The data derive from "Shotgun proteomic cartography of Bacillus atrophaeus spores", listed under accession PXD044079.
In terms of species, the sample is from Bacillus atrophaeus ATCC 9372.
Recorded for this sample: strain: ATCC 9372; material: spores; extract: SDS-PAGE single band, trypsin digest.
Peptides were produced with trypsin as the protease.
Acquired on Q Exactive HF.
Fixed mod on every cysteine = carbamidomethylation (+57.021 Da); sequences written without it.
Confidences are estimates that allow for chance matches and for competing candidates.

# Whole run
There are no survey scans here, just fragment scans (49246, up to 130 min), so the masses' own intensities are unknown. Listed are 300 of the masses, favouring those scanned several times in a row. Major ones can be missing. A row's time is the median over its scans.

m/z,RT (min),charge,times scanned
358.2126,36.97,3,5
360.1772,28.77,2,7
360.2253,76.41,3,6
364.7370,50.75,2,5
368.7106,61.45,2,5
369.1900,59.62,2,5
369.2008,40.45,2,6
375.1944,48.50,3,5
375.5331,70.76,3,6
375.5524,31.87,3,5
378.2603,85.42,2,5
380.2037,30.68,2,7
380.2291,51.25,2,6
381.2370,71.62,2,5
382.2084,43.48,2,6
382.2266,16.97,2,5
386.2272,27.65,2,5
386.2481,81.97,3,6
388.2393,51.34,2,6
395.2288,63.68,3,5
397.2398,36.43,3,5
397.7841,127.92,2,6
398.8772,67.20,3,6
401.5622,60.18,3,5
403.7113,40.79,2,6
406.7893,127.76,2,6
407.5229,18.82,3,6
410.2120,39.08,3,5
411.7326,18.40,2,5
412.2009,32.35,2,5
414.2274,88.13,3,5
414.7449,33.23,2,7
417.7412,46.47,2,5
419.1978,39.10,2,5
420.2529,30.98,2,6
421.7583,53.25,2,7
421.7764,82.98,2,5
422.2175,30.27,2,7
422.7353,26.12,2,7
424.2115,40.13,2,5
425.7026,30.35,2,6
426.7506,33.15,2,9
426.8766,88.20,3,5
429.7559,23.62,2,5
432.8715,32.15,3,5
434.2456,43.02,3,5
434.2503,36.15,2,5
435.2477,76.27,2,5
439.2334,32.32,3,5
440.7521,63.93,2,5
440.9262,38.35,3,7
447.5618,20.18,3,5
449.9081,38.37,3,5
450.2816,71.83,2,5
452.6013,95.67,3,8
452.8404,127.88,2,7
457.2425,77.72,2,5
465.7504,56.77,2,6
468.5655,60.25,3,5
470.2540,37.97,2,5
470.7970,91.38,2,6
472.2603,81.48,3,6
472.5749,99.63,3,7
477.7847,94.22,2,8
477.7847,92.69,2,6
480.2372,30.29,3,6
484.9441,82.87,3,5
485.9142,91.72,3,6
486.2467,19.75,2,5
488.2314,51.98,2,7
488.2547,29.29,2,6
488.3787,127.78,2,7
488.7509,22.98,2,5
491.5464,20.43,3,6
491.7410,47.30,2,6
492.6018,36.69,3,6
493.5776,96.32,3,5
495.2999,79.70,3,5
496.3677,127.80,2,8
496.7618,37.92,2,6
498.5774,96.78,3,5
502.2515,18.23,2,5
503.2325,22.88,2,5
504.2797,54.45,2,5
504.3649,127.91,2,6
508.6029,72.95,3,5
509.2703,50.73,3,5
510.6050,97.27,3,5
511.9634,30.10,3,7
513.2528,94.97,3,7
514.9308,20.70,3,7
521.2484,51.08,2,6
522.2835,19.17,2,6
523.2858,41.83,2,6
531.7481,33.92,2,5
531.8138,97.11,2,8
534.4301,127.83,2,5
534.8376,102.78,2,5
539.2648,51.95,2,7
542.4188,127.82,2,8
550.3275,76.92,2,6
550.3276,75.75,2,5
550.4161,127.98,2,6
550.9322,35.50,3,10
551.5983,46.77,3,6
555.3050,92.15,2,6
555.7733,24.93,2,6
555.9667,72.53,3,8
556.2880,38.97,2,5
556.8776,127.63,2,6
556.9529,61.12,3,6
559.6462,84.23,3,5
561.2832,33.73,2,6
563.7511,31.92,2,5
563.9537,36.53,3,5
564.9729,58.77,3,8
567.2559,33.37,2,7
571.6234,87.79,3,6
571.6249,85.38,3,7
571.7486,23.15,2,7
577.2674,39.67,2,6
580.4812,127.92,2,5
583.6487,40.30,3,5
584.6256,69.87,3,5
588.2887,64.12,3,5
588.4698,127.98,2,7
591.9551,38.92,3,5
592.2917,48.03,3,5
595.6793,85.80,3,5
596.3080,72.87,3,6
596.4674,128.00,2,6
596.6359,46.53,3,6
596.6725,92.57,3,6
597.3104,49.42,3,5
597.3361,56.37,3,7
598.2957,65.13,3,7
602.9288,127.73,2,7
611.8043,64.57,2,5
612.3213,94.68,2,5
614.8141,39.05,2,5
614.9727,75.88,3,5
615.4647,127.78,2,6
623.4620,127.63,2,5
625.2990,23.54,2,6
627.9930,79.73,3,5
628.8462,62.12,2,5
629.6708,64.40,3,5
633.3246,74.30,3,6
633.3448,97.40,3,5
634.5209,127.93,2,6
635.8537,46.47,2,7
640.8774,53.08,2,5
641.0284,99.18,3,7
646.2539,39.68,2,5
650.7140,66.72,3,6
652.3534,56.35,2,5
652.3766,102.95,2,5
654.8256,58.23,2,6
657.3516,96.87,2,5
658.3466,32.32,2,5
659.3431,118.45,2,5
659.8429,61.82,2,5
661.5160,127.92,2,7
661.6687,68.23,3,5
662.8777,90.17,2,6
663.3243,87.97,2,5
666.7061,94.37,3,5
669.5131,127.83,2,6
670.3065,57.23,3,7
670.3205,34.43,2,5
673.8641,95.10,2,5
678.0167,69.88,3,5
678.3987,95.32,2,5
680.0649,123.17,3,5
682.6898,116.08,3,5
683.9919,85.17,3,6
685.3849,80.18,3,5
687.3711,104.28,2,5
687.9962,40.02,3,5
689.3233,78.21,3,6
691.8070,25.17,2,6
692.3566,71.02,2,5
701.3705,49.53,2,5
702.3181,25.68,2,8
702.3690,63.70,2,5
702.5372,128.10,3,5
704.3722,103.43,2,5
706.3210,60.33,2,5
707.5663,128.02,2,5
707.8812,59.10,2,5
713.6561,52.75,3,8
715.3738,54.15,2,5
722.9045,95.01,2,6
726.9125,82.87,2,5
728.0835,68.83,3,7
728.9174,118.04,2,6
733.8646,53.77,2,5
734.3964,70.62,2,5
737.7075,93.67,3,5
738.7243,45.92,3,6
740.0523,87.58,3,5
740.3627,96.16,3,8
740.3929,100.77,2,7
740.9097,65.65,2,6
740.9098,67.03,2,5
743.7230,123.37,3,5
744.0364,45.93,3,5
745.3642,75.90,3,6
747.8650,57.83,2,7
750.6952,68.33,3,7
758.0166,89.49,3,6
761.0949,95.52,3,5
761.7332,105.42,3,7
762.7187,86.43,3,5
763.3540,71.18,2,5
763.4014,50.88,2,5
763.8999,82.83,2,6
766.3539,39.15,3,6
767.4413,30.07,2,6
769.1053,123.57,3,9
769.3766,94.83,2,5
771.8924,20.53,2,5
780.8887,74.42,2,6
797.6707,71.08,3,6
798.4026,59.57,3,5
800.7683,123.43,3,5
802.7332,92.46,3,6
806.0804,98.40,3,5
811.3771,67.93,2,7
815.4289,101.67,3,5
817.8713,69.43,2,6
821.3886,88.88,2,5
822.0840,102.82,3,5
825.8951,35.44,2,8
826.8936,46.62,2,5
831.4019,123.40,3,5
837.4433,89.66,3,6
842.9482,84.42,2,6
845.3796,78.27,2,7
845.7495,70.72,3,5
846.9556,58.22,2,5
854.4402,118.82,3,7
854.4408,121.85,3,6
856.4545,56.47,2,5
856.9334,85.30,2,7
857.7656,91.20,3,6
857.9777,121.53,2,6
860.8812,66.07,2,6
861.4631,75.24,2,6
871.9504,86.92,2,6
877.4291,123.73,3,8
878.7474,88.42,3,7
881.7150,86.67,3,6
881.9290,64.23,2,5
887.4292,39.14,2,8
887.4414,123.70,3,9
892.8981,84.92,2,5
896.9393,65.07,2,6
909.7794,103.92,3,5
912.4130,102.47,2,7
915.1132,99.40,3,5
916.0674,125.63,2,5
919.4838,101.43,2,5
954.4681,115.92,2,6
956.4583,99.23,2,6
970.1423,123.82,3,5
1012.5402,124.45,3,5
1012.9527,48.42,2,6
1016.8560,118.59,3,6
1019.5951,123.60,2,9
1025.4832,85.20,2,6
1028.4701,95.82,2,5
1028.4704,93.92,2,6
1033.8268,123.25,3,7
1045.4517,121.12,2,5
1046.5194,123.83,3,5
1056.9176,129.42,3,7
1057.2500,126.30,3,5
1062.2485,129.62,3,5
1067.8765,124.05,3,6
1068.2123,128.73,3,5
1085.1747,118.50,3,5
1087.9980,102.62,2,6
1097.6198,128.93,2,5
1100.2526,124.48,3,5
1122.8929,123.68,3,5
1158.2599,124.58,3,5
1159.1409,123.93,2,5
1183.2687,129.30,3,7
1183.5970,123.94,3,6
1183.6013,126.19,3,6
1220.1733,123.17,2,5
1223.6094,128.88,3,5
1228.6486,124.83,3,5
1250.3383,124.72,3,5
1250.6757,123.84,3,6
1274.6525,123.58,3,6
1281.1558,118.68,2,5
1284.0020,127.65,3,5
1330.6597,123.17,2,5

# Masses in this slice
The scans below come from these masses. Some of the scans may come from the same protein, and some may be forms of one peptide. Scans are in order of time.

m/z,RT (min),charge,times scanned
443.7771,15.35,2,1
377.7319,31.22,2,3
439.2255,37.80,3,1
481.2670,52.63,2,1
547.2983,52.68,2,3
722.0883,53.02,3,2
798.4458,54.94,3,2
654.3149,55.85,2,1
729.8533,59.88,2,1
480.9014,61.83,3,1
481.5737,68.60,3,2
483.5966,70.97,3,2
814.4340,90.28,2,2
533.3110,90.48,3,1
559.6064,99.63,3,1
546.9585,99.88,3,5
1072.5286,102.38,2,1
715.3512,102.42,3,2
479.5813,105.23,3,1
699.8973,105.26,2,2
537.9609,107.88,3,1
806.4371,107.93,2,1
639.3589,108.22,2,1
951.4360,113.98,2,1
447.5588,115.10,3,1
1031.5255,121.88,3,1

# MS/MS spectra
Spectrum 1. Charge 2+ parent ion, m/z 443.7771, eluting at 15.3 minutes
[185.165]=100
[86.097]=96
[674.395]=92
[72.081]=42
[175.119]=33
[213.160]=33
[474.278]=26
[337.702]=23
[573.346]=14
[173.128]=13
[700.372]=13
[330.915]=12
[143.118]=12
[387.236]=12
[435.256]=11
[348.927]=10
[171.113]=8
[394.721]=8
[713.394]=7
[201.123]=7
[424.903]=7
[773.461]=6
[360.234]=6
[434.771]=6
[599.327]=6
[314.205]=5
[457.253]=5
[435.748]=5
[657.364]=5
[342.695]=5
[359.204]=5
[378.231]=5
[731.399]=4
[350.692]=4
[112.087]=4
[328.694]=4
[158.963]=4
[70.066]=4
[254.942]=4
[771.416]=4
Best hit: IVTVNGKR
Conf.: confident, 99%
From: Rieske [2Fe-2S] oxygenase (BATR1942_02845, A0ABM5LUR7)
Peaks accounted for: 72.081 is imm. V, 86.097 is imm. L/I, 112.087 is imm. R-NH3, 173.128 is internal-VT-CO, 175.119 is y1, 185.165 is a2, 201.123 is internal-VT, 213.160 is b2, 314.205 is b3, 328.694 is y6-H2O++, 337.702 is y6++, 360.234 is y3, 378.231 is y7-H2O++, 387.236 is y7++, 434.771 is prec-H2O++, 457.253 is y4-NH3, 474.278 is y4, 573.346 is y5, 657.364 is y6-NH3, 674.395 is y6, 773.461 is y7

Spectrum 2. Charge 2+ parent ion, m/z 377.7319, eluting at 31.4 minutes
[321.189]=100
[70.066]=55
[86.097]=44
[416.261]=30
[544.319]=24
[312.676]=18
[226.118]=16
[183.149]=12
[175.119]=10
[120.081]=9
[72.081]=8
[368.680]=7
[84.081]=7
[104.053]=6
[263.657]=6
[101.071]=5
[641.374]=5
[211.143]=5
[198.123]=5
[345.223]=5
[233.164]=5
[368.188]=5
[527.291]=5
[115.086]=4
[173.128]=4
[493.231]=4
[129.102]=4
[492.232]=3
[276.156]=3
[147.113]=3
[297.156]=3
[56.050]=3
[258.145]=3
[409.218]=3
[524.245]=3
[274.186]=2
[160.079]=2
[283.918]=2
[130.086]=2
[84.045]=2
Best hit: LPQAAVR
Conf.: confident, 99%
From: NADPH-FMN oxidoreductase (Nitroreductase) (BATR1942_20640, A0ABM5M4F0)
Peaks accounted for: 70.066 is imm. P, 72.081 is imm. V, 84.045 is imm. Q-NH3, 86.097 is imm. L/I, 101.071 is imm. Q, 175.119 is y1, 183.149 is a2, 198.123 is internal-PQ-CO, 211.143 is b2, 226.118 is internal-PQ, 274.186 is y2, 297.156 is internal-PQA, 312.676 is y6-NH3++, 321.189 is y6++, 345.223 is y3, 416.261 is y4, 527.291 is y5-NH3, 544.319 is y5, 641.374 is y6

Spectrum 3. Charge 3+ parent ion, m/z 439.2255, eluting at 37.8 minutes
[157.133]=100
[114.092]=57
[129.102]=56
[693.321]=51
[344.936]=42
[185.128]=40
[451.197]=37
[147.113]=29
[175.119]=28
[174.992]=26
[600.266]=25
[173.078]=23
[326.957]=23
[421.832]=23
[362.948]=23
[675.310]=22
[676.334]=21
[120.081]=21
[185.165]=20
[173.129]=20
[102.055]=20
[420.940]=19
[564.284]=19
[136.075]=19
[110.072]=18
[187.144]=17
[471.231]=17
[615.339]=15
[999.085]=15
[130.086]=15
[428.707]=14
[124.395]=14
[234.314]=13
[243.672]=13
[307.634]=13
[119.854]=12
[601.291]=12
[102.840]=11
Best hit: LALDLEIATYR with a potassium ion in place of a proton (+37.956 Da); the site is not settled
Conf.: probable, 90%
From: Keratin, type II cytoskeletal 1 (KRT1, P04264, Homo sapiens) (or a close relative), a common contaminant
Peaks accounted for: 102.055 is imm. E, 136.075 is imm. Y, 157.133 is a2, 175.119 is y1, 185.128 is b2, 451.197 is b4, 564.284 is b5, 675.310 is b6-H2O, 693.321 is b6

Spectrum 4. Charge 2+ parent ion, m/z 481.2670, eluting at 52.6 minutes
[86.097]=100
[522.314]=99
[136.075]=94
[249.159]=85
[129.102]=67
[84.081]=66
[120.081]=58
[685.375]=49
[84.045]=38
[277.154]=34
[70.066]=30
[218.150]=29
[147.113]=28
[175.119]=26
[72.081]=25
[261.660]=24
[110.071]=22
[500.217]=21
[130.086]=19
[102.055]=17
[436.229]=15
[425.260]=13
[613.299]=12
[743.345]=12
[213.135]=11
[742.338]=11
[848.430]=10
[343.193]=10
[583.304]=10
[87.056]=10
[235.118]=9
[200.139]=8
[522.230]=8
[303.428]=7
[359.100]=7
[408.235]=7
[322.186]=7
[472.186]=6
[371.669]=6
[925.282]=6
Best hit: LYYPHIR
Conf.: confident, 99%
From: NADPH-FMN oxidoreductase (Nitroreductase) (BATR1942_20640, A0ABM5M4F0)
Peaks accounted for: 70.066 is imm. P, 86.097 is imm. L/I, 110.071 is imm. H, 136.075 is imm. Y, 175.119 is y1, 235.118 is internal-PH, 249.159 is a2, 261.660 is y4++, 277.154 is b2, 343.193 is y5++, 408.235 is y3-NH3, 425.260 is y3, 522.314 is y4, 685.375 is y5

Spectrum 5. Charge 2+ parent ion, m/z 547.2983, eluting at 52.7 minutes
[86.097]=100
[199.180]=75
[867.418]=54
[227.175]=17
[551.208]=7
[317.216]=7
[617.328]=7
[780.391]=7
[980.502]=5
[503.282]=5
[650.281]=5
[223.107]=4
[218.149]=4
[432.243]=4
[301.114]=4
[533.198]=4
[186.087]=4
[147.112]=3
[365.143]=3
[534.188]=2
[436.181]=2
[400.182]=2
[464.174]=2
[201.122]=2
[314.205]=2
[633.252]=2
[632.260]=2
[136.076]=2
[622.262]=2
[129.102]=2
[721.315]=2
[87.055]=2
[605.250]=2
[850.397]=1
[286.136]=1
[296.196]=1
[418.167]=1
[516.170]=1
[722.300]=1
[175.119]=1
Best hit: IISYNADVAK
Conf.: confident, 99%
From: Rieske [2Fe-2S] oxygenase (BATR1942_02845, A0ABM5LUR7)
Peaks accounted for: 86.097 is imm. L/I, 87.055 is imm. N, 129.102 is y1-H2O, 136.076 is imm. Y, 147.112 is y1, 186.087 is internal-NA, 199.180 is a2, 201.122 is y2-NH3, 218.149 is y2, 227.175 is b2, 296.196 is b3-H2O, 301.114 is internal-NAD, 314.205 is b3, 317.216 is y3, 365.143 is internal-SYN, 400.182 is internal-NADV, 432.243 is y4, 436.181 is internal-SYNA, 464.174 is internal-YNAD, 503.282 is y5, 617.328 is y6, 780.391 is y7, 850.397 is y8-NH3, 867.418 is y8, 980.502 is y9

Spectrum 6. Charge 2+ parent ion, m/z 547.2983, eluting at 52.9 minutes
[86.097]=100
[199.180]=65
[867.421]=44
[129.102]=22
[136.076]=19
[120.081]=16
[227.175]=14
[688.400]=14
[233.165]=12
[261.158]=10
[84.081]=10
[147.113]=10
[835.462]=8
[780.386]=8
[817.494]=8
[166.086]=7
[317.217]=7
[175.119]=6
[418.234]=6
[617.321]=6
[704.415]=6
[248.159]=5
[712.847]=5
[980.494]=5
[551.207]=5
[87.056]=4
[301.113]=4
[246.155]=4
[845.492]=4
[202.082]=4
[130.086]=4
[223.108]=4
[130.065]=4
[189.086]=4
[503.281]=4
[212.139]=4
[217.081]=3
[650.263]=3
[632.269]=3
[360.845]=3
The same precursor as scan 5 and at about the same time. Shared peaks include that scan's b2, y1, y3, y5, y6, y7, y8 and y9.
Best hit: IISYNADVAK
Conf.: confident, 99%
From: Rieske [2Fe-2S] oxygenase (BATR1942_02845, A0ABM5LUR7)
Peaks accounted for: 84.081 is imm. K-NH3, 86.097 is imm. L/I, 87.056 is imm. N, 129.102 is y1-H2O, 130.086 is y1-NH3, 136.076 is imm. Y, 147.113 is y1, 199.180 is a2, 227.175 is b2, 301.113 is internal-NAD, 317.217 is y3, 503.281 is y5, 617.321 is y6, 780.386 is y7, 867.421 is y8, 980.494 is y9

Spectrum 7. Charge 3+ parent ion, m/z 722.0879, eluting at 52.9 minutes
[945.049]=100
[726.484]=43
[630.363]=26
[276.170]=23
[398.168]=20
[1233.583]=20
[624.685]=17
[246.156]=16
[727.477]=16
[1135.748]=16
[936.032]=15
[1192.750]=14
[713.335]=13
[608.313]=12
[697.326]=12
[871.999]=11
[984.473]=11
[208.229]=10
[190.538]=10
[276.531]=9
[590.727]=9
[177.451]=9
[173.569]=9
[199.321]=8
Best hit: FKPNGEVAEGPAIKPLKQIK
Conf.: possible, 60%
Other contenders: none of these (possible, 40%)
From: Rieske [2Fe-2S] oxygenase (BATR1942_02845, A0ABM5LUR7), if the peptide is right
Peaks accounted for: 276.170 is b2, 398.168 is internal-PNGE, 630.363 is y18+++, 726.484 is y6, 936.032 is y18-H2O++, 945.049 is y18++, 1135.748 is y10

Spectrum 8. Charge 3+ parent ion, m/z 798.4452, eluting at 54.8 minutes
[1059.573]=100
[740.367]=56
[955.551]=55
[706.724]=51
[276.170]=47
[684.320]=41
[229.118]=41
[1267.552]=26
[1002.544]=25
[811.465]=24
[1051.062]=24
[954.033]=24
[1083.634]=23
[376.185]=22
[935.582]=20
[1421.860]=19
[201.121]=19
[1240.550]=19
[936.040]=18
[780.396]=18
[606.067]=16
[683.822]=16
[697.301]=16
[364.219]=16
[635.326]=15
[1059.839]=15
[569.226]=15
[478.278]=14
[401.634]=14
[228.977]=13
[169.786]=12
Best hit: FKPNGEVAEGPAIKPLKQIKND
Conf.: probable, 90%
From: Rieske [2Fe-2S] oxygenase (BATR1942_02845, A0ABM5LUR7)
Peaks accounted for: 201.121 is internal-EV-CO, 229.118 is internal-EV, 276.170 is b2, 376.185 is y3, 478.278 is y8++, 706.724 is y20+++, 811.465 is y15++, 954.033 is y18++, 955.551 is y8, 1002.544 is y19-NH3++, 1051.062 is y20-NH3++, 1059.573 is y20++, 1083.634 is y9, 1421.860 is y13

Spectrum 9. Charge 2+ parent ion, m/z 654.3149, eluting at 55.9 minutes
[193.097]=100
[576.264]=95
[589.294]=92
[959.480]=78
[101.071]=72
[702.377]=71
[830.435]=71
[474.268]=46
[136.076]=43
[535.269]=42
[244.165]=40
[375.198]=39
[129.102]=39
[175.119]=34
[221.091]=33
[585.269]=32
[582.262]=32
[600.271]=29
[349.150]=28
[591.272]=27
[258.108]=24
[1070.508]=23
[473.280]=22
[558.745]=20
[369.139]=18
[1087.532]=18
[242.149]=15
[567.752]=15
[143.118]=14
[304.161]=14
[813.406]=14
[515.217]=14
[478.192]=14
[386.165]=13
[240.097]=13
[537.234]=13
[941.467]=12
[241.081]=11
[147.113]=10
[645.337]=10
Best hit: GYQEQIDVAER
Conf.: confident, 99%
From: Histidine ammonia-lyase (hutH, A0ABM5M2N5)
Peaks accounted for: 101.071 is imm. Q, 136.076 is imm. Y, 175.119 is y1, 193.097 is a2, 221.091 is b2, 240.097 is internal-QE-H2O, 242.149 is internal-QI, 258.108 is internal-QE, 304.161 is y2, 349.150 is b3, 375.198 is y3, 386.165 is internal-QEQ, 474.268 is y4, 478.192 is b4, 535.269 is y9-H2O++, 589.294 is y5, 702.377 is y6, 813.406 is y7-NH3, 830.435 is y7, 941.467 is y8-H2O, 959.480 is y8, 1070.508 is y9-NH3, 1087.532 is y9

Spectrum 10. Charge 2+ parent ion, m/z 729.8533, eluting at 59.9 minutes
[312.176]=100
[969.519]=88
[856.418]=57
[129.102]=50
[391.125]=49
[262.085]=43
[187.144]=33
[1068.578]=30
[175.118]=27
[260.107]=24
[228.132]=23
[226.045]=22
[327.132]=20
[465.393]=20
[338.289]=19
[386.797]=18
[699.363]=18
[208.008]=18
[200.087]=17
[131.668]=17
Best hit: M(+15.99)NEVLNTLTDHR
Conf.: confident, 99%
From: NADPH-FMN oxidoreductase (Nitroreductase) (BATR1942_20640, A0ABM5M4F0)
Peaks accounted for: 175.118 is y1, 228.132 is internal-LN, 262.085 is b2, 312.176 is y2, 327.132 is b3-CH4SO, 391.125 is b3, 856.418 is y7, 969.519 is y8, 1068.578 is y9

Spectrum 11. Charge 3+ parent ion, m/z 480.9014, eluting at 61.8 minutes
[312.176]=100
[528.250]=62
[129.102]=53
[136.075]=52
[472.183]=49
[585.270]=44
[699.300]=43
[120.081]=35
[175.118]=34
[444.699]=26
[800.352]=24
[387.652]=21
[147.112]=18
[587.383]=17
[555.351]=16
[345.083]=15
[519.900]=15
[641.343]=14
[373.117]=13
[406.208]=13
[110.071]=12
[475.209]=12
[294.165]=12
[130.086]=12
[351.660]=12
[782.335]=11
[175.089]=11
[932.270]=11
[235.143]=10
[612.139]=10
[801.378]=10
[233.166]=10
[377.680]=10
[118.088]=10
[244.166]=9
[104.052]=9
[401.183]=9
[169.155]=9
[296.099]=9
Relative to scan 10, this peptide measures about 18.01 Da lighter. The peaks in common include that scan's y1 and y2. Moved by the same mass: scan 10's b3 to 373.117.
Best hit: M(+15.99)NE(-18.01)VLNTLTDHR
Conf.: probable, 85%
Other contenders: none of these (unlikely, 15%)
From: NADPH-FMN oxidoreductase (Nitroreductase) (BATR1942_20640, A0ABM5M4F0)
Peaks accounted for: 104.052 is imm. M, 110.071 is imm. H, 175.118 is y1, 294.165 is y2-H2O, 312.176 is y2, 373.117 is b3, 472.183 is b4, 528.250 is y4, 585.270 is b5, 800.352 is b7

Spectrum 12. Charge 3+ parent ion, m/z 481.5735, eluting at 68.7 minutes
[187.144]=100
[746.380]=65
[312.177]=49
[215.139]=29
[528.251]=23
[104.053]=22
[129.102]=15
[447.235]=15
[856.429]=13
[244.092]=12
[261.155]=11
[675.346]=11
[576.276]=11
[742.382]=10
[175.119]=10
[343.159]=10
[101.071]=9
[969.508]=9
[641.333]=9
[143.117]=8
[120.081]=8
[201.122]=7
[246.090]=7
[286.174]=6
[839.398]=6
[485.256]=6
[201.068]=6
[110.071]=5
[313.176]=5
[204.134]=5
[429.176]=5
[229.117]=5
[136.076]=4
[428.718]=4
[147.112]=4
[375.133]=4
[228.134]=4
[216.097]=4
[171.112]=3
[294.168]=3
Compared with scan 10, the neutral mass is about 15.99 Da lighter. The peaks in common include that scan's y1, y2, y7 and y8. Shifted by that mass: scan 10's b2 to 246.090, b3 to 375.133.
Best hit: MNEVLNTLTDHR
Conf.: confident, 99%
From: NADPH-FMN oxidoreductase (Nitroreductase) (BATR1942_20640, A0ABM5M4F0)
Peaks accounted for: 104.053 is imm. M, 110.071 is imm. H, 175.119 is y1, 246.090 is b2, 294.168 is y2-H2O, 312.177 is y2, 343.159 is internal-NEV, 375.133 is b3, 428.718 is y7++, 485.256 is y8++, 528.251 is y4, 641.333 is y5, 742.382 is y6, 839.398 is y7-NH3, 856.429 is y7, 969.508 is y8

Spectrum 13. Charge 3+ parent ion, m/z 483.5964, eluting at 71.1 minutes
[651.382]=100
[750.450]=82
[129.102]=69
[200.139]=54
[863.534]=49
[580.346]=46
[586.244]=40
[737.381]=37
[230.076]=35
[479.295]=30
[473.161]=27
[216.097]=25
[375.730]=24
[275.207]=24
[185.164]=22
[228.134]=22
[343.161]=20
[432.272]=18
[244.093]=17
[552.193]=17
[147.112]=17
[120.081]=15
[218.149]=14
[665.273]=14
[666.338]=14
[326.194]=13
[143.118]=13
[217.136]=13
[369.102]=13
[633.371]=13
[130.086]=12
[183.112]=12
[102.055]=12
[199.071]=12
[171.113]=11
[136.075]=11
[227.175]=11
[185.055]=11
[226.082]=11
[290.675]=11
Best hit: NEDNILVATGFKK
Conf.: confident, 99%
From: Rieske [2Fe-2S] oxygenase (BATR1942_02845, A0ABM5LUR7)
Peaks accounted for: 102.055 is imm. E, 120.081 is imm. F, 129.102 is y1-H2O, 130.086 is y1-NH3, 143.118 is internal-VA-CO, 147.112 is y1, 171.113 is internal-VA, 200.139 is internal-NI-CO, 216.097 is a2, 226.082 is b2-H2O, 227.175 is internal-IL, 228.134 is internal-NI, 230.076 is internal-DN, 244.093 is b2, 275.207 is y2, 290.675 is y5++, 326.194 is y6++, 343.161 is internal-DNI, 375.730 is y7++, 432.272 is y8++, 473.161 is b4, 479.295 is y4, 580.346 is y5, 586.244 is b5, 633.371 is y6-H2O, 651.382 is y6, 750.450 is y7, 863.534 is y8

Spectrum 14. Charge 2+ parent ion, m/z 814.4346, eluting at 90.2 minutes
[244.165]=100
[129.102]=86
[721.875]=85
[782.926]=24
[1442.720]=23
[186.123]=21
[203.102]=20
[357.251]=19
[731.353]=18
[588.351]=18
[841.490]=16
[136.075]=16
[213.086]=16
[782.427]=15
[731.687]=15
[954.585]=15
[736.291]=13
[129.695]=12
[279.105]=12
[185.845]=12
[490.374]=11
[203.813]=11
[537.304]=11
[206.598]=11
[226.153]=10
Best hit: GKPDEM(+15.99)IELLELPK
Conf.: probable, 90%
From: NADPH-FMN oxidoreductase (Nitroreductase) (BATR1942_20640, A0ABM5M4F0)
Peaks accounted for: 129.102 is y1-H2O, 186.123 is b2, 213.086 is internal-PD, 226.153 is y2-H2O, 244.165 is y2, 357.251 is y3, 721.875 is y12++, 954.585 is y8

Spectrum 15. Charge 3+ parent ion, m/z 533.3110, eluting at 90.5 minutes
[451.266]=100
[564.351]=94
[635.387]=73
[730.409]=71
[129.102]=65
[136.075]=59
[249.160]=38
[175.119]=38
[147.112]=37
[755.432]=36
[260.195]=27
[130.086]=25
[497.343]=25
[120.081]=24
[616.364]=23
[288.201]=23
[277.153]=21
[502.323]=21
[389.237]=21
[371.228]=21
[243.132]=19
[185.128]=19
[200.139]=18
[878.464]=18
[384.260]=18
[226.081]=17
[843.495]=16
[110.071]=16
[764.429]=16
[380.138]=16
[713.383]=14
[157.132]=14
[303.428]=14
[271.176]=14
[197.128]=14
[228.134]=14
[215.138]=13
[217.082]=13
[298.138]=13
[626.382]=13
Best hit: AKIALEELNNIELK
Conf.: confident, 99%
From: NADPH-FMN oxidoreductase (Nitroreductase) (BATR1942_20640, A0ABM5M4F0)
Peaks accounted for: 129.102 is y1-H2O, 130.086 is y1-NH3, 147.112 is y1, 200.139 is b2, 260.195 is y2, 371.228 is y3-H2O, 384.260 is b4, 389.237 is y3, 497.343 is b5, 502.323 is y4, 616.364 is y5, 626.382 is b6, 713.383 is y6-NH3, 730.409 is y6, 755.432 is b7, 843.495 is y7
Looks chimeric with: IYDTVENEAIYIR [z=3] - 175.119 is y1, 277.153 is b2, 288.201 is y2, 451.266 is y3, 564.351 is y4, 635.387 is y5, 764.429 is y6

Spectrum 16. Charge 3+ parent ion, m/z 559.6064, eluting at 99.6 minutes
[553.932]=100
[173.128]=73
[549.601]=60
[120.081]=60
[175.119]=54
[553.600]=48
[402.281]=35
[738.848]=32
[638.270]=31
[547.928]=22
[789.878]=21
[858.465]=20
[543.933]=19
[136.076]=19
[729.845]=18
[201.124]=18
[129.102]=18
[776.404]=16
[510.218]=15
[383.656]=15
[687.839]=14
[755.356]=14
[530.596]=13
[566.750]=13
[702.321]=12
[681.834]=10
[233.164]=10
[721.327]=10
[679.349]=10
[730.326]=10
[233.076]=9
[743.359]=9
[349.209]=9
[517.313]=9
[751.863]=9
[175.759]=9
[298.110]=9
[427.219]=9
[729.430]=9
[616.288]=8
Best hit: unknown

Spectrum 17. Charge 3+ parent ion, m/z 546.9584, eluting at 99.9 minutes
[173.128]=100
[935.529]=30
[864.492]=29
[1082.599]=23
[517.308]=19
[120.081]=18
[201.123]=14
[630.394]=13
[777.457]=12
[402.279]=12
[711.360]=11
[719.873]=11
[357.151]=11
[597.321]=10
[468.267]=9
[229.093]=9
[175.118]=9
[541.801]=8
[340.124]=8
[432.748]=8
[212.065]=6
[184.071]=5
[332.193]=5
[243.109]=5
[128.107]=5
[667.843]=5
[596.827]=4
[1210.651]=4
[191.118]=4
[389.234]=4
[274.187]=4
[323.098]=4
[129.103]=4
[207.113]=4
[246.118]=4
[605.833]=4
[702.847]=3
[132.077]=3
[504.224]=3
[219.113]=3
Best hit: SLNNQFASFIDKVR
Conf.: confident, 99%
From: Keratin, type II cytoskeletal 1 (KRT1, P04264, Homo sapiens) (or a close relative), a common contaminant
Peaks accounted for: 120.081 is imm. F, 173.128 is a2, 175.118 is y1, 191.118 is internal-FA-CO, 201.123 is b2, 219.113 is internal-FA, 229.093 is internal-NN, 243.109 is internal-NQ, 274.187 is y2, 357.151 is internal-NNQ, 389.234 is y6++, 402.279 is y3, 432.748 is y7++, 468.267 is y8++, 517.308 is y4, 541.801 is y9++, 596.827 is y10-H2O++, 597.321 is y10-NH3++, 605.833 is y10++, 630.394 is y5, 711.360 is y12-NH3++, 719.873 is y12++, 777.457 is y6, 864.492 is y7, 935.529 is y8, 1082.599 is y9, 1210.651 is y10

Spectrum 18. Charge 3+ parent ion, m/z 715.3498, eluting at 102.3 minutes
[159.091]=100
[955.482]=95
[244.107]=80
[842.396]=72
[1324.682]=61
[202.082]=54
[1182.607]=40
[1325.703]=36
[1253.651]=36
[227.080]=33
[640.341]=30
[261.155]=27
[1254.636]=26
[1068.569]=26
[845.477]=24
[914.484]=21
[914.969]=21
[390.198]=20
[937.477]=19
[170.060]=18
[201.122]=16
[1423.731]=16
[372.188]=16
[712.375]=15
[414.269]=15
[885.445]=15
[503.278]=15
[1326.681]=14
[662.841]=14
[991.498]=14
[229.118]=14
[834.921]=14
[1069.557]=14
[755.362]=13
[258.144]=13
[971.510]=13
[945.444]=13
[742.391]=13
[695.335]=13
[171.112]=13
Best hit: WGMTSSAVAANILSDHIENK
Conf.: confident, 99%
From: Rieske [2Fe-2S] oxygenase (BATR1942_02845, A0ABM5LUR7)
Peaks accounted for: 159.091 is imm. W, 171.112 is internal-AV, 201.122 is internal-LS, 244.107 is b2, 258.144 is internal-SAV, 261.155 is y2, 372.188 is y3-H2O, 390.198 is y3, 503.278 is y4, 640.341 is y5, 662.841 is y12++, 712.375 is y13++, 755.362 is y6, 834.921 is y16++, 842.396 is y7, 885.445 is y17++, 937.477 is y8-H2O, 955.482 is y8, 1068.569 is y9, 1182.607 is y10, 1253.651 is y11, 1324.682 is y12, 1423.731 is y13

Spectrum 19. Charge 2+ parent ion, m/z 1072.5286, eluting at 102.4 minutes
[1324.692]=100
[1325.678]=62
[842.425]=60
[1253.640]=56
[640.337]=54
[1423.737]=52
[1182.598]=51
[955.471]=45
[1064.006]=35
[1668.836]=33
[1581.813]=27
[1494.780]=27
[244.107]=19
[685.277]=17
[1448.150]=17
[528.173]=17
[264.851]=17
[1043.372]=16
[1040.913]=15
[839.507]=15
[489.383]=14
The same neutral mass as scan 18, in a different charge state and at about the same time. Recurring here: that scan's b2, y5, y8, y10, y11, y12 and y13.
Best hit: WGMTSSAVAANILSDHIENK
Conf.: confident, 99%
From: Rieske [2Fe-2S] oxygenase (BATR1942_02845, A0ABM5LUR7)
Peaks accounted for: 244.107 is b2, 640.337 is y5, 955.471 is y8, 1064.006 is prec-NH3++, 1182.598 is y10, 1253.640 is y11, 1324.692 is y12, 1423.737 is y13, 1494.780 is y14, 1581.813 is y15, 1668.836 is y16

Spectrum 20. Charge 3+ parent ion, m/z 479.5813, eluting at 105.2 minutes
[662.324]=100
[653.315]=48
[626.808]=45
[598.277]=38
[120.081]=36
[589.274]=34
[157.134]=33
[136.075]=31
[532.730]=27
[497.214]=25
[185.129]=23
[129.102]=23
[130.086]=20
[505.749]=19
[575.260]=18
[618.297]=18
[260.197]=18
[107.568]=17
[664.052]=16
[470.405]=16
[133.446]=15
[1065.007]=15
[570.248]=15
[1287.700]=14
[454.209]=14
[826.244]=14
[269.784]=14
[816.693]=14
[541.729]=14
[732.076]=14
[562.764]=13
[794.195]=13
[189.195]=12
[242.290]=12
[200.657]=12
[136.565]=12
Best hit: IALEELNNIELK plus a calcium ion in place of two protons (+37.947 Da), site not determined
Conf.: possible, 40%
Other contenders: none of these (possible, 60%)
From: NADPH-FMN oxidoreductase (Nitroreductase) (BATR1942_20640, A0ABM5M4F0), if the peptide is right
Peaks accounted for: 129.102 is y1-H2O, 130.086 is y1-NH3, 157.134 is a2, 185.129 is b2, 260.197 is y2, 505.749 is y8++, 618.297 is y10-NH3++, 626.808 is y10++, 653.315 is y11-H2O++, 662.324 is y11++

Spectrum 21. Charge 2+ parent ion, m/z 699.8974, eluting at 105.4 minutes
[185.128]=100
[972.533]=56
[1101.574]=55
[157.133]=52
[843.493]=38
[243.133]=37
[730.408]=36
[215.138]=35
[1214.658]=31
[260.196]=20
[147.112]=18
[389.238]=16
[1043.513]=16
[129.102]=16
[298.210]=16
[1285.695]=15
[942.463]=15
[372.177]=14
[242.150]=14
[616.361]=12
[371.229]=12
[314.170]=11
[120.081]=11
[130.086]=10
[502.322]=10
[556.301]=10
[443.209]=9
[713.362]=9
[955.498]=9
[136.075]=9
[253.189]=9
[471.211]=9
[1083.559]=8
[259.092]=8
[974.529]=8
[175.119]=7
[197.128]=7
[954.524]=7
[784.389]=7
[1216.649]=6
Relative to scan 15, this peptide measures about 199.13 Da lighter. The peaks in common include that scan's y1, y2, y3, y4, y5, y6 and y7. Shifted by that mass: that scan's b4 to 185.128 (b2 here), b5 to 298.210 (b3 here), b7 to 556.301 (b5 here).
Best hit: IALEELNNIELK
Conf.: confident, 99%
From: NADPH-FMN oxidoreductase (Nitroreductase) (BATR1942_20640, A0ABM5M4F0)
Peaks accounted for: 129.102 is y1-H2O, 130.086 is y1-NH3, 147.112 is y1, 157.133 is a2, 185.128 is b2, 215.138 is internal-LE-CO, 243.133 is internal-LE, 259.092 is internal-EE, 260.196 is y2, 298.210 is b3, 314.170 is internal-ALE, 371.229 is y3-H2O, 372.177 is internal-LEE, 389.238 is y3, 443.209 is internal-ALEE, 502.322 is y4, 556.301 is b5, 616.361 is y5, 730.408 is y6, 843.493 is y7, 954.524 is y8-H2O, 955.498 is y8-NH3, 972.533 is y8, 1083.559 is y9-H2O, 1101.574 is y9, 1214.658 is y10, 1285.695 is y11

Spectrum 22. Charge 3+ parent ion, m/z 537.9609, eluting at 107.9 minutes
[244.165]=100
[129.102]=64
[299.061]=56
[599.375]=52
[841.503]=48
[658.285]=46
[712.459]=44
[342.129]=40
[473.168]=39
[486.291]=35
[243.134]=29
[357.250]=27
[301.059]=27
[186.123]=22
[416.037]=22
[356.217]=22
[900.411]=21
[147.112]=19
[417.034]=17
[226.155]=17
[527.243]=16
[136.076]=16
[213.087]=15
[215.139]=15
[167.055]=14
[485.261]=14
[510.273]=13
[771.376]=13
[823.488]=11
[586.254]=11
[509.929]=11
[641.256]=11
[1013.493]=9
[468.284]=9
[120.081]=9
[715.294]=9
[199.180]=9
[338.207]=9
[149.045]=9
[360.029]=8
Compared with scan 14, the neutral mass is about 15.99 Da lighter. The peaks in common include that scan's b2, y2 and y3.
Best hit: GKPDEMIELLELPK
Conf.: confident, 99%
From: NADPH-FMN oxidoreductase (Nitroreductase) (BATR1942_20640, A0ABM5M4F0)
Peaks accounted for: 129.102 is y1-H2O, 147.112 is y1, 186.123 is b2, 213.087 is internal-PD, 215.139 is internal-IE-CO, 226.155 is y2-H2O, 243.134 is internal-IE, 244.165 is y2, 338.207 is internal-IEL-H2O, 342.129 is internal-PDE, 356.217 is internal-IEL, 357.250 is y3, 468.284 is y4-H2O, 473.168 is internal-PDEM, 485.261 is internal-ELLE, 486.291 is y4, 527.243 is b5, 586.254 is internal-PDEMI, 599.375 is y5, 641.256 is b6-NH3, 658.285 is b6, 712.459 is y6, 715.294 is internal-PDEMIE, 771.376 is b7, 823.488 is y7-H2O, 841.503 is y7, 900.411 is b8, 1013.493 is b9

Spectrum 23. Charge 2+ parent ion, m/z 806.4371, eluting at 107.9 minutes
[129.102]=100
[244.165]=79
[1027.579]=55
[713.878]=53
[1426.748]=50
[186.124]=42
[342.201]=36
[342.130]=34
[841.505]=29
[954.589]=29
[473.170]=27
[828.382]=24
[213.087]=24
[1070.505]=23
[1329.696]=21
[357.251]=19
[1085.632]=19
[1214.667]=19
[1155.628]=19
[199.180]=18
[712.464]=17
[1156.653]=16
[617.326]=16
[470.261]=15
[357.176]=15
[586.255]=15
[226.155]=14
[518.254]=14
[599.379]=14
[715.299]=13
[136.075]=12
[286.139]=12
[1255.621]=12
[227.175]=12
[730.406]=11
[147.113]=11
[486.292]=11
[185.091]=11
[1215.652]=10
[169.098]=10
The same neutral mass as scan 22, at another charge and at about the same time. Recurring here: that scan's b2, y1, y2, y3, y4, y5, y6 and y7.
Best hit: GKPDEMIELLELPK
Conf.: confident, 99%
From: NADPH-FMN oxidoreductase (Nitroreductase) (BATR1942_20640, A0ABM5M4F0)
Peaks accounted for: 129.102 is y1-H2O, 147.113 is y1, 169.098 is b2-NH3, 185.091 is internal-PD-CO, 186.124 is b2, 213.087 is internal-PD, 226.155 is y2-H2O, 244.165 is y2, 342.130 is internal-PDE, 357.251 is y3, 473.170 is internal-PDEM, 486.292 is y4, 586.255 is internal-PDEMI, 599.379 is y5, 712.464 is y6, 713.878 is y12++, 715.299 is internal-PDEMIE, 841.505 is y7, 954.589 is y8, 1085.632 is y9, 1214.667 is y10, 1255.621 is b11, 1329.696 is y11, 1426.748 is y12
Looks chimeric with: LLDLGAPSIIVQNEK [z=2] - 227.175 is b2, 342.201 is b3, 518.254 is y4, 617.326 is y5, 730.406 is y6, 1027.579 is y9

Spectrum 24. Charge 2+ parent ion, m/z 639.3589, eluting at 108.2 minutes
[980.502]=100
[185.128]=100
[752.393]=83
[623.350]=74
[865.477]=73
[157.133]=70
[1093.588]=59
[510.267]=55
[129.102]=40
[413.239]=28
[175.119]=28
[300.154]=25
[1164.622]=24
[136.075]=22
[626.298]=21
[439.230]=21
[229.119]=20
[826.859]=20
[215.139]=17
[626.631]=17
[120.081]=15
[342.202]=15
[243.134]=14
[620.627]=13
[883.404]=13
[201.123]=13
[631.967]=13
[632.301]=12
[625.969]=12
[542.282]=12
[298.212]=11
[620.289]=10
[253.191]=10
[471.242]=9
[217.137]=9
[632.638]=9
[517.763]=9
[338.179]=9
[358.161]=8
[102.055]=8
Against scan 3, this peptide measures about 37.95 Da lighter. The peaks in common include that scan's b2 and y1. Shifted by that mass: scan 3's b4 to 413.239.
Best hit: LALDLEIATYR
Conf.: likely, 75%
Other contenders: LALDIEIATYR (unlikely, 25%)
From: Keratin, type II cytoskeletal 1 (KRT1, P04264, Homo sapiens) (or a close relative), a common contaminant
Peaks accounted for (first sequence): 102.055 is imm. E, 136.075 is imm. Y, 157.133 is a2, 175.119 is y1, 185.128 is b2, 201.123 is internal-LD-CO, 215.139 is internal-LE-CO, 229.119 is internal-LD, 243.134 is internal-LE, 298.212 is b3, 300.154 is internal-ALD, 338.179 is y2, 342.202 is internal-LDL, 358.161 is internal-DLE, 413.239 is b4, 439.230 is y3, 471.242 is internal-LDLE, 510.267 is y4, 623.350 is y5, 752.393 is y6, 865.477 is y7, 980.502 is y8, 1093.588 is y9, 1164.622 is y10

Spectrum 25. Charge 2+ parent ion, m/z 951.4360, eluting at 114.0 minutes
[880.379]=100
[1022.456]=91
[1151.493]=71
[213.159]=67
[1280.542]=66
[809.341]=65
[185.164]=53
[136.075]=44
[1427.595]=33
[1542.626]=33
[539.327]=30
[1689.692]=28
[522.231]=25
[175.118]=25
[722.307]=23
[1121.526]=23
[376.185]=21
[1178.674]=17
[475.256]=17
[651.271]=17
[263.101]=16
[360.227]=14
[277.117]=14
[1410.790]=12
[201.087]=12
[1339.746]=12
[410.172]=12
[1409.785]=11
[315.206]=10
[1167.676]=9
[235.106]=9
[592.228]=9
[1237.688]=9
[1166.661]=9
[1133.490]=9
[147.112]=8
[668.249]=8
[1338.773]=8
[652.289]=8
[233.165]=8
Best hit: VLFDFEEAAASAESMER
Conf.: confident, 99%
From: Histidine ammonia-lyase (hutH, A0ABM5M2N5)
Peaks accounted for: 175.118 is y1, 185.164 is a2, 201.087 is internal-EA, 213.159 is b2, 235.106 is internal-FD-CO, 263.101 is internal-FD, 277.117 is internal-FE, 360.227 is b3, 376.185 is internal-LFD, 410.172 is internal-FDF, 475.256 is b4, 522.231 is y4, 651.271 is y5, 722.307 is y6, 809.341 is y7, 880.379 is y8, 1022.456 is y10, 1133.490 is y11-H2O, 1151.493 is y11, 1280.542 is y12, 1427.595 is y13, 1542.626 is y14, 1689.692 is y15

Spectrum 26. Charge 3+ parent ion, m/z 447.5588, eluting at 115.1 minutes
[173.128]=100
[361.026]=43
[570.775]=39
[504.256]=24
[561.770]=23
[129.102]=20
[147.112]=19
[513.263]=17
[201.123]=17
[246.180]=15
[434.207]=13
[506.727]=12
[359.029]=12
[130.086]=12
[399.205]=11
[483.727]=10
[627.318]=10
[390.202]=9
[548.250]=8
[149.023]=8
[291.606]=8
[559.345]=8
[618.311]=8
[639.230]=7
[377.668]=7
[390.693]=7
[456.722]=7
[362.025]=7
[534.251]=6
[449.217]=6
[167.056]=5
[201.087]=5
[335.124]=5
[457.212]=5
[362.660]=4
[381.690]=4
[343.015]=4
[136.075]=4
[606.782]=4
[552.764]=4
Best hit: SLDLDSIIAEVK, carrying a calcium ion in place of two protons (+37.947 Da) at an undetermined site
Conf.: probable, 90%
From: Keratin, type II cytoskeletal 1 (KRT1, P04264, Homo sapiens) (or a close relative), a common contaminant
Peaks accounted for: 129.102 is y1-H2O, 130.086 is y1-NH3, 147.112 is y1, 173.128 is a2, 201.087 is internal-AE, 201.123 is b2, 246.180 is y2, 456.722 is y8++, 504.256 is y9-H2O++, 513.263 is y9++, 559.345 is y5, 561.770 is y10-H2O++, 570.775 is y10++, 618.311 is y11-H2O++, 627.318 is y11++

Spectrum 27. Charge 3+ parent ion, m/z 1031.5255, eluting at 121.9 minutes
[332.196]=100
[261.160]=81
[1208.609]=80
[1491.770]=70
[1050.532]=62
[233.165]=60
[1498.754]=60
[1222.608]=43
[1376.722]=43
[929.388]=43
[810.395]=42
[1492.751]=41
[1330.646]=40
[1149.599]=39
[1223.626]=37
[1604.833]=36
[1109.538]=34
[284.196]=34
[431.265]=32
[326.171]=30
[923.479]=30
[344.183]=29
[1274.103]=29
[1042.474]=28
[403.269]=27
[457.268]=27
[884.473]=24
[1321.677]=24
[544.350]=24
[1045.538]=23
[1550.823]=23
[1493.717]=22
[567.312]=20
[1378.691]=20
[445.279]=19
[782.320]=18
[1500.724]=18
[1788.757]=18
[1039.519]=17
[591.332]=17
Best hit: KISELAGGQPWIDQAPVFLLFCADFNR
Conf.: possible, 60%
Other contenders: none of these (possible, 40%)
From: NADPH-FMN oxidoreductase (Nitroreductase) (BATR1942_20640, A0ABM5M4F0), if the peptide is right
Peaks accounted for: 782.320 is y6, 884.473 is b9, 929.388 is y7, 1042.474 is y8, 1149.599 is b11-H2O, 1378.691 is b13-NH3, 1498.754 is y12

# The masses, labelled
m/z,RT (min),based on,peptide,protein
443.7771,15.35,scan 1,IVTVNGKR,Rieske [2Fe-2S] oxygenase (A0ABM5LUR7)
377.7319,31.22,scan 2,LPQAAVR,NADPH-FMN oxidoreductase (Nitroreductase) (A0ABM5M4F0)
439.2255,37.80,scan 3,LALDLEIATYR with a potassium ion in place of a proton (+37.956 Da) (unlocalised),"KRT1 of Homo sapiens (or a close relative), a contaminant"
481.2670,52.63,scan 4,LYYPHIR,NADPH-FMN oxidoreductase (Nitroreductase) (A0ABM5M4F0)
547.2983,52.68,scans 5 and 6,IISYNADVAK,Rieske [2Fe-2S] oxygenase (A0ABM5LUR7)
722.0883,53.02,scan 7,FKPNGEVAEGPAIKPLKQIK (uncertain),"Rieske [2Fe-2S] oxygenase (A0ABM5LUR7), if the peptide is right"
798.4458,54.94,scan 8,FKPNGEVAEGPAIKPLKQIKND,Rieske [2Fe-2S] oxygenase (A0ABM5LUR7)
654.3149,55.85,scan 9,GYQEQIDVAER,hutH
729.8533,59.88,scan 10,M(+15.99)NEVLNTLTDHR,NADPH-FMN oxidoreductase (Nitroreductase) (A0ABM5M4F0)
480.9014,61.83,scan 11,M(+15.99)NE(-18.01)VLNTLTDHR,NADPH-FMN oxidoreductase (Nitroreductase) (A0ABM5M4F0)
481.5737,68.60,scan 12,MNEVLNTLTDHR,NADPH-FMN oxidoreductase (Nitroreductase) (A0ABM5M4F0)
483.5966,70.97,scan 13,NEDNILVATGFKK,Rieske [2Fe-2S] oxygenase (A0ABM5LUR7)
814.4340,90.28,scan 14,GKPDEM(+15.99)IELLELPK,NADPH-FMN oxidoreductase (Nitroreductase) (A0ABM5M4F0)
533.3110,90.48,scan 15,AKIALEELNNIELK,NADPH-FMN oxidoreductase (Nitroreductase) (A0ABM5M4F0)
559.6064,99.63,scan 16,not assigned,-
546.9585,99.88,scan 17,SLNNQFASFIDKVR,"KRT1 of Homo sapiens (or a close relative), a contaminant"
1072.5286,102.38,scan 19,WGMTSSAVAANILSDHIENK,Rieske [2Fe-2S] oxygenase (A0ABM5LUR7)
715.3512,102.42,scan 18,WGMTSSAVAANILSDHIENK,Rieske [2Fe-2S] oxygenase (A0ABM5LUR7)
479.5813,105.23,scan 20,IALEELNNIELK with a calcium ion in place of two protons (+37.947 Da) (unlocalised) (only a guess),"NADPH-FMN oxidoreductase (Nitroreductase) (A0ABM5M4F0), if the peptide is right"
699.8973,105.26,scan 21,IALEELNNIELK,NADPH-FMN oxidoreductase (Nitroreductase) (A0ABM5M4F0)
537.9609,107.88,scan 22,GKPDEMIELLELPK,NADPH-FMN oxidoreductase (Nitroreductase) (A0ABM5M4F0)
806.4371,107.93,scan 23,GKPDEMIELLELPK,NADPH-FMN oxidoreductase (Nitroreductase) (A0ABM5M4F0)
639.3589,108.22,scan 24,LALDLEIATYR (I or L uncertain),"KRT1 of Homo sapiens (or a close relative), a contaminant"
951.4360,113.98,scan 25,VLFDFEEAAASAESMER,hutH
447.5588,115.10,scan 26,SLDLDSIIAEVK + a calcium ion in place of two protons (+37.947 Da) (site open),"KRT1 of Homo sapiens (or a close relative), a contaminant"
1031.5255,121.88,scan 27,KISELAGGQPWIDQAPVFLLFCADFNR (uncertain),"NADPH-FMN oxidoreductase (Nitroreductase) (A0ABM5M4F0), if the peptide is right"

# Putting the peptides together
- Scans 1, 5, 6, 8, 13, 18 and 19: 5 peptides of Rieske [2Fe-2S] oxygenase (BATR1942_02845, A0ABM5LUR7). These scans cover residues 352-384, 406-415, 439-446 and 489-510 of its 510 residues. Scan 7 may belong here too.
- Scans 2, 4, 10, 11, 12, 14, 15, 21, 22 and 23: 6 peptides of NADPH-FMN oxidoreductase (Nitroreductase) (BATR1942_20640, A0ABM5M4F0). These scans cover residues 1-12, 86-99, 140-153, 176-182 and 230-236 of its 248 residues. Scans 20 and 27 may belong here too.
- Scans 3, 17, 24 and 26: 3 peptides of Keratin, type II cytoskeletal 1 (KRT1, P04264, Homo sapiens), a common contaminant. These scans cover residues 186-199, 344-355 and 473-483 of its 644 residues.
- Scans 9 and 25: 2 peptides of Histidine ammonia-lyase (hutH, A0ABM5M2N5). These scans cover residues 17-33 and 244-254 of its 506 residues.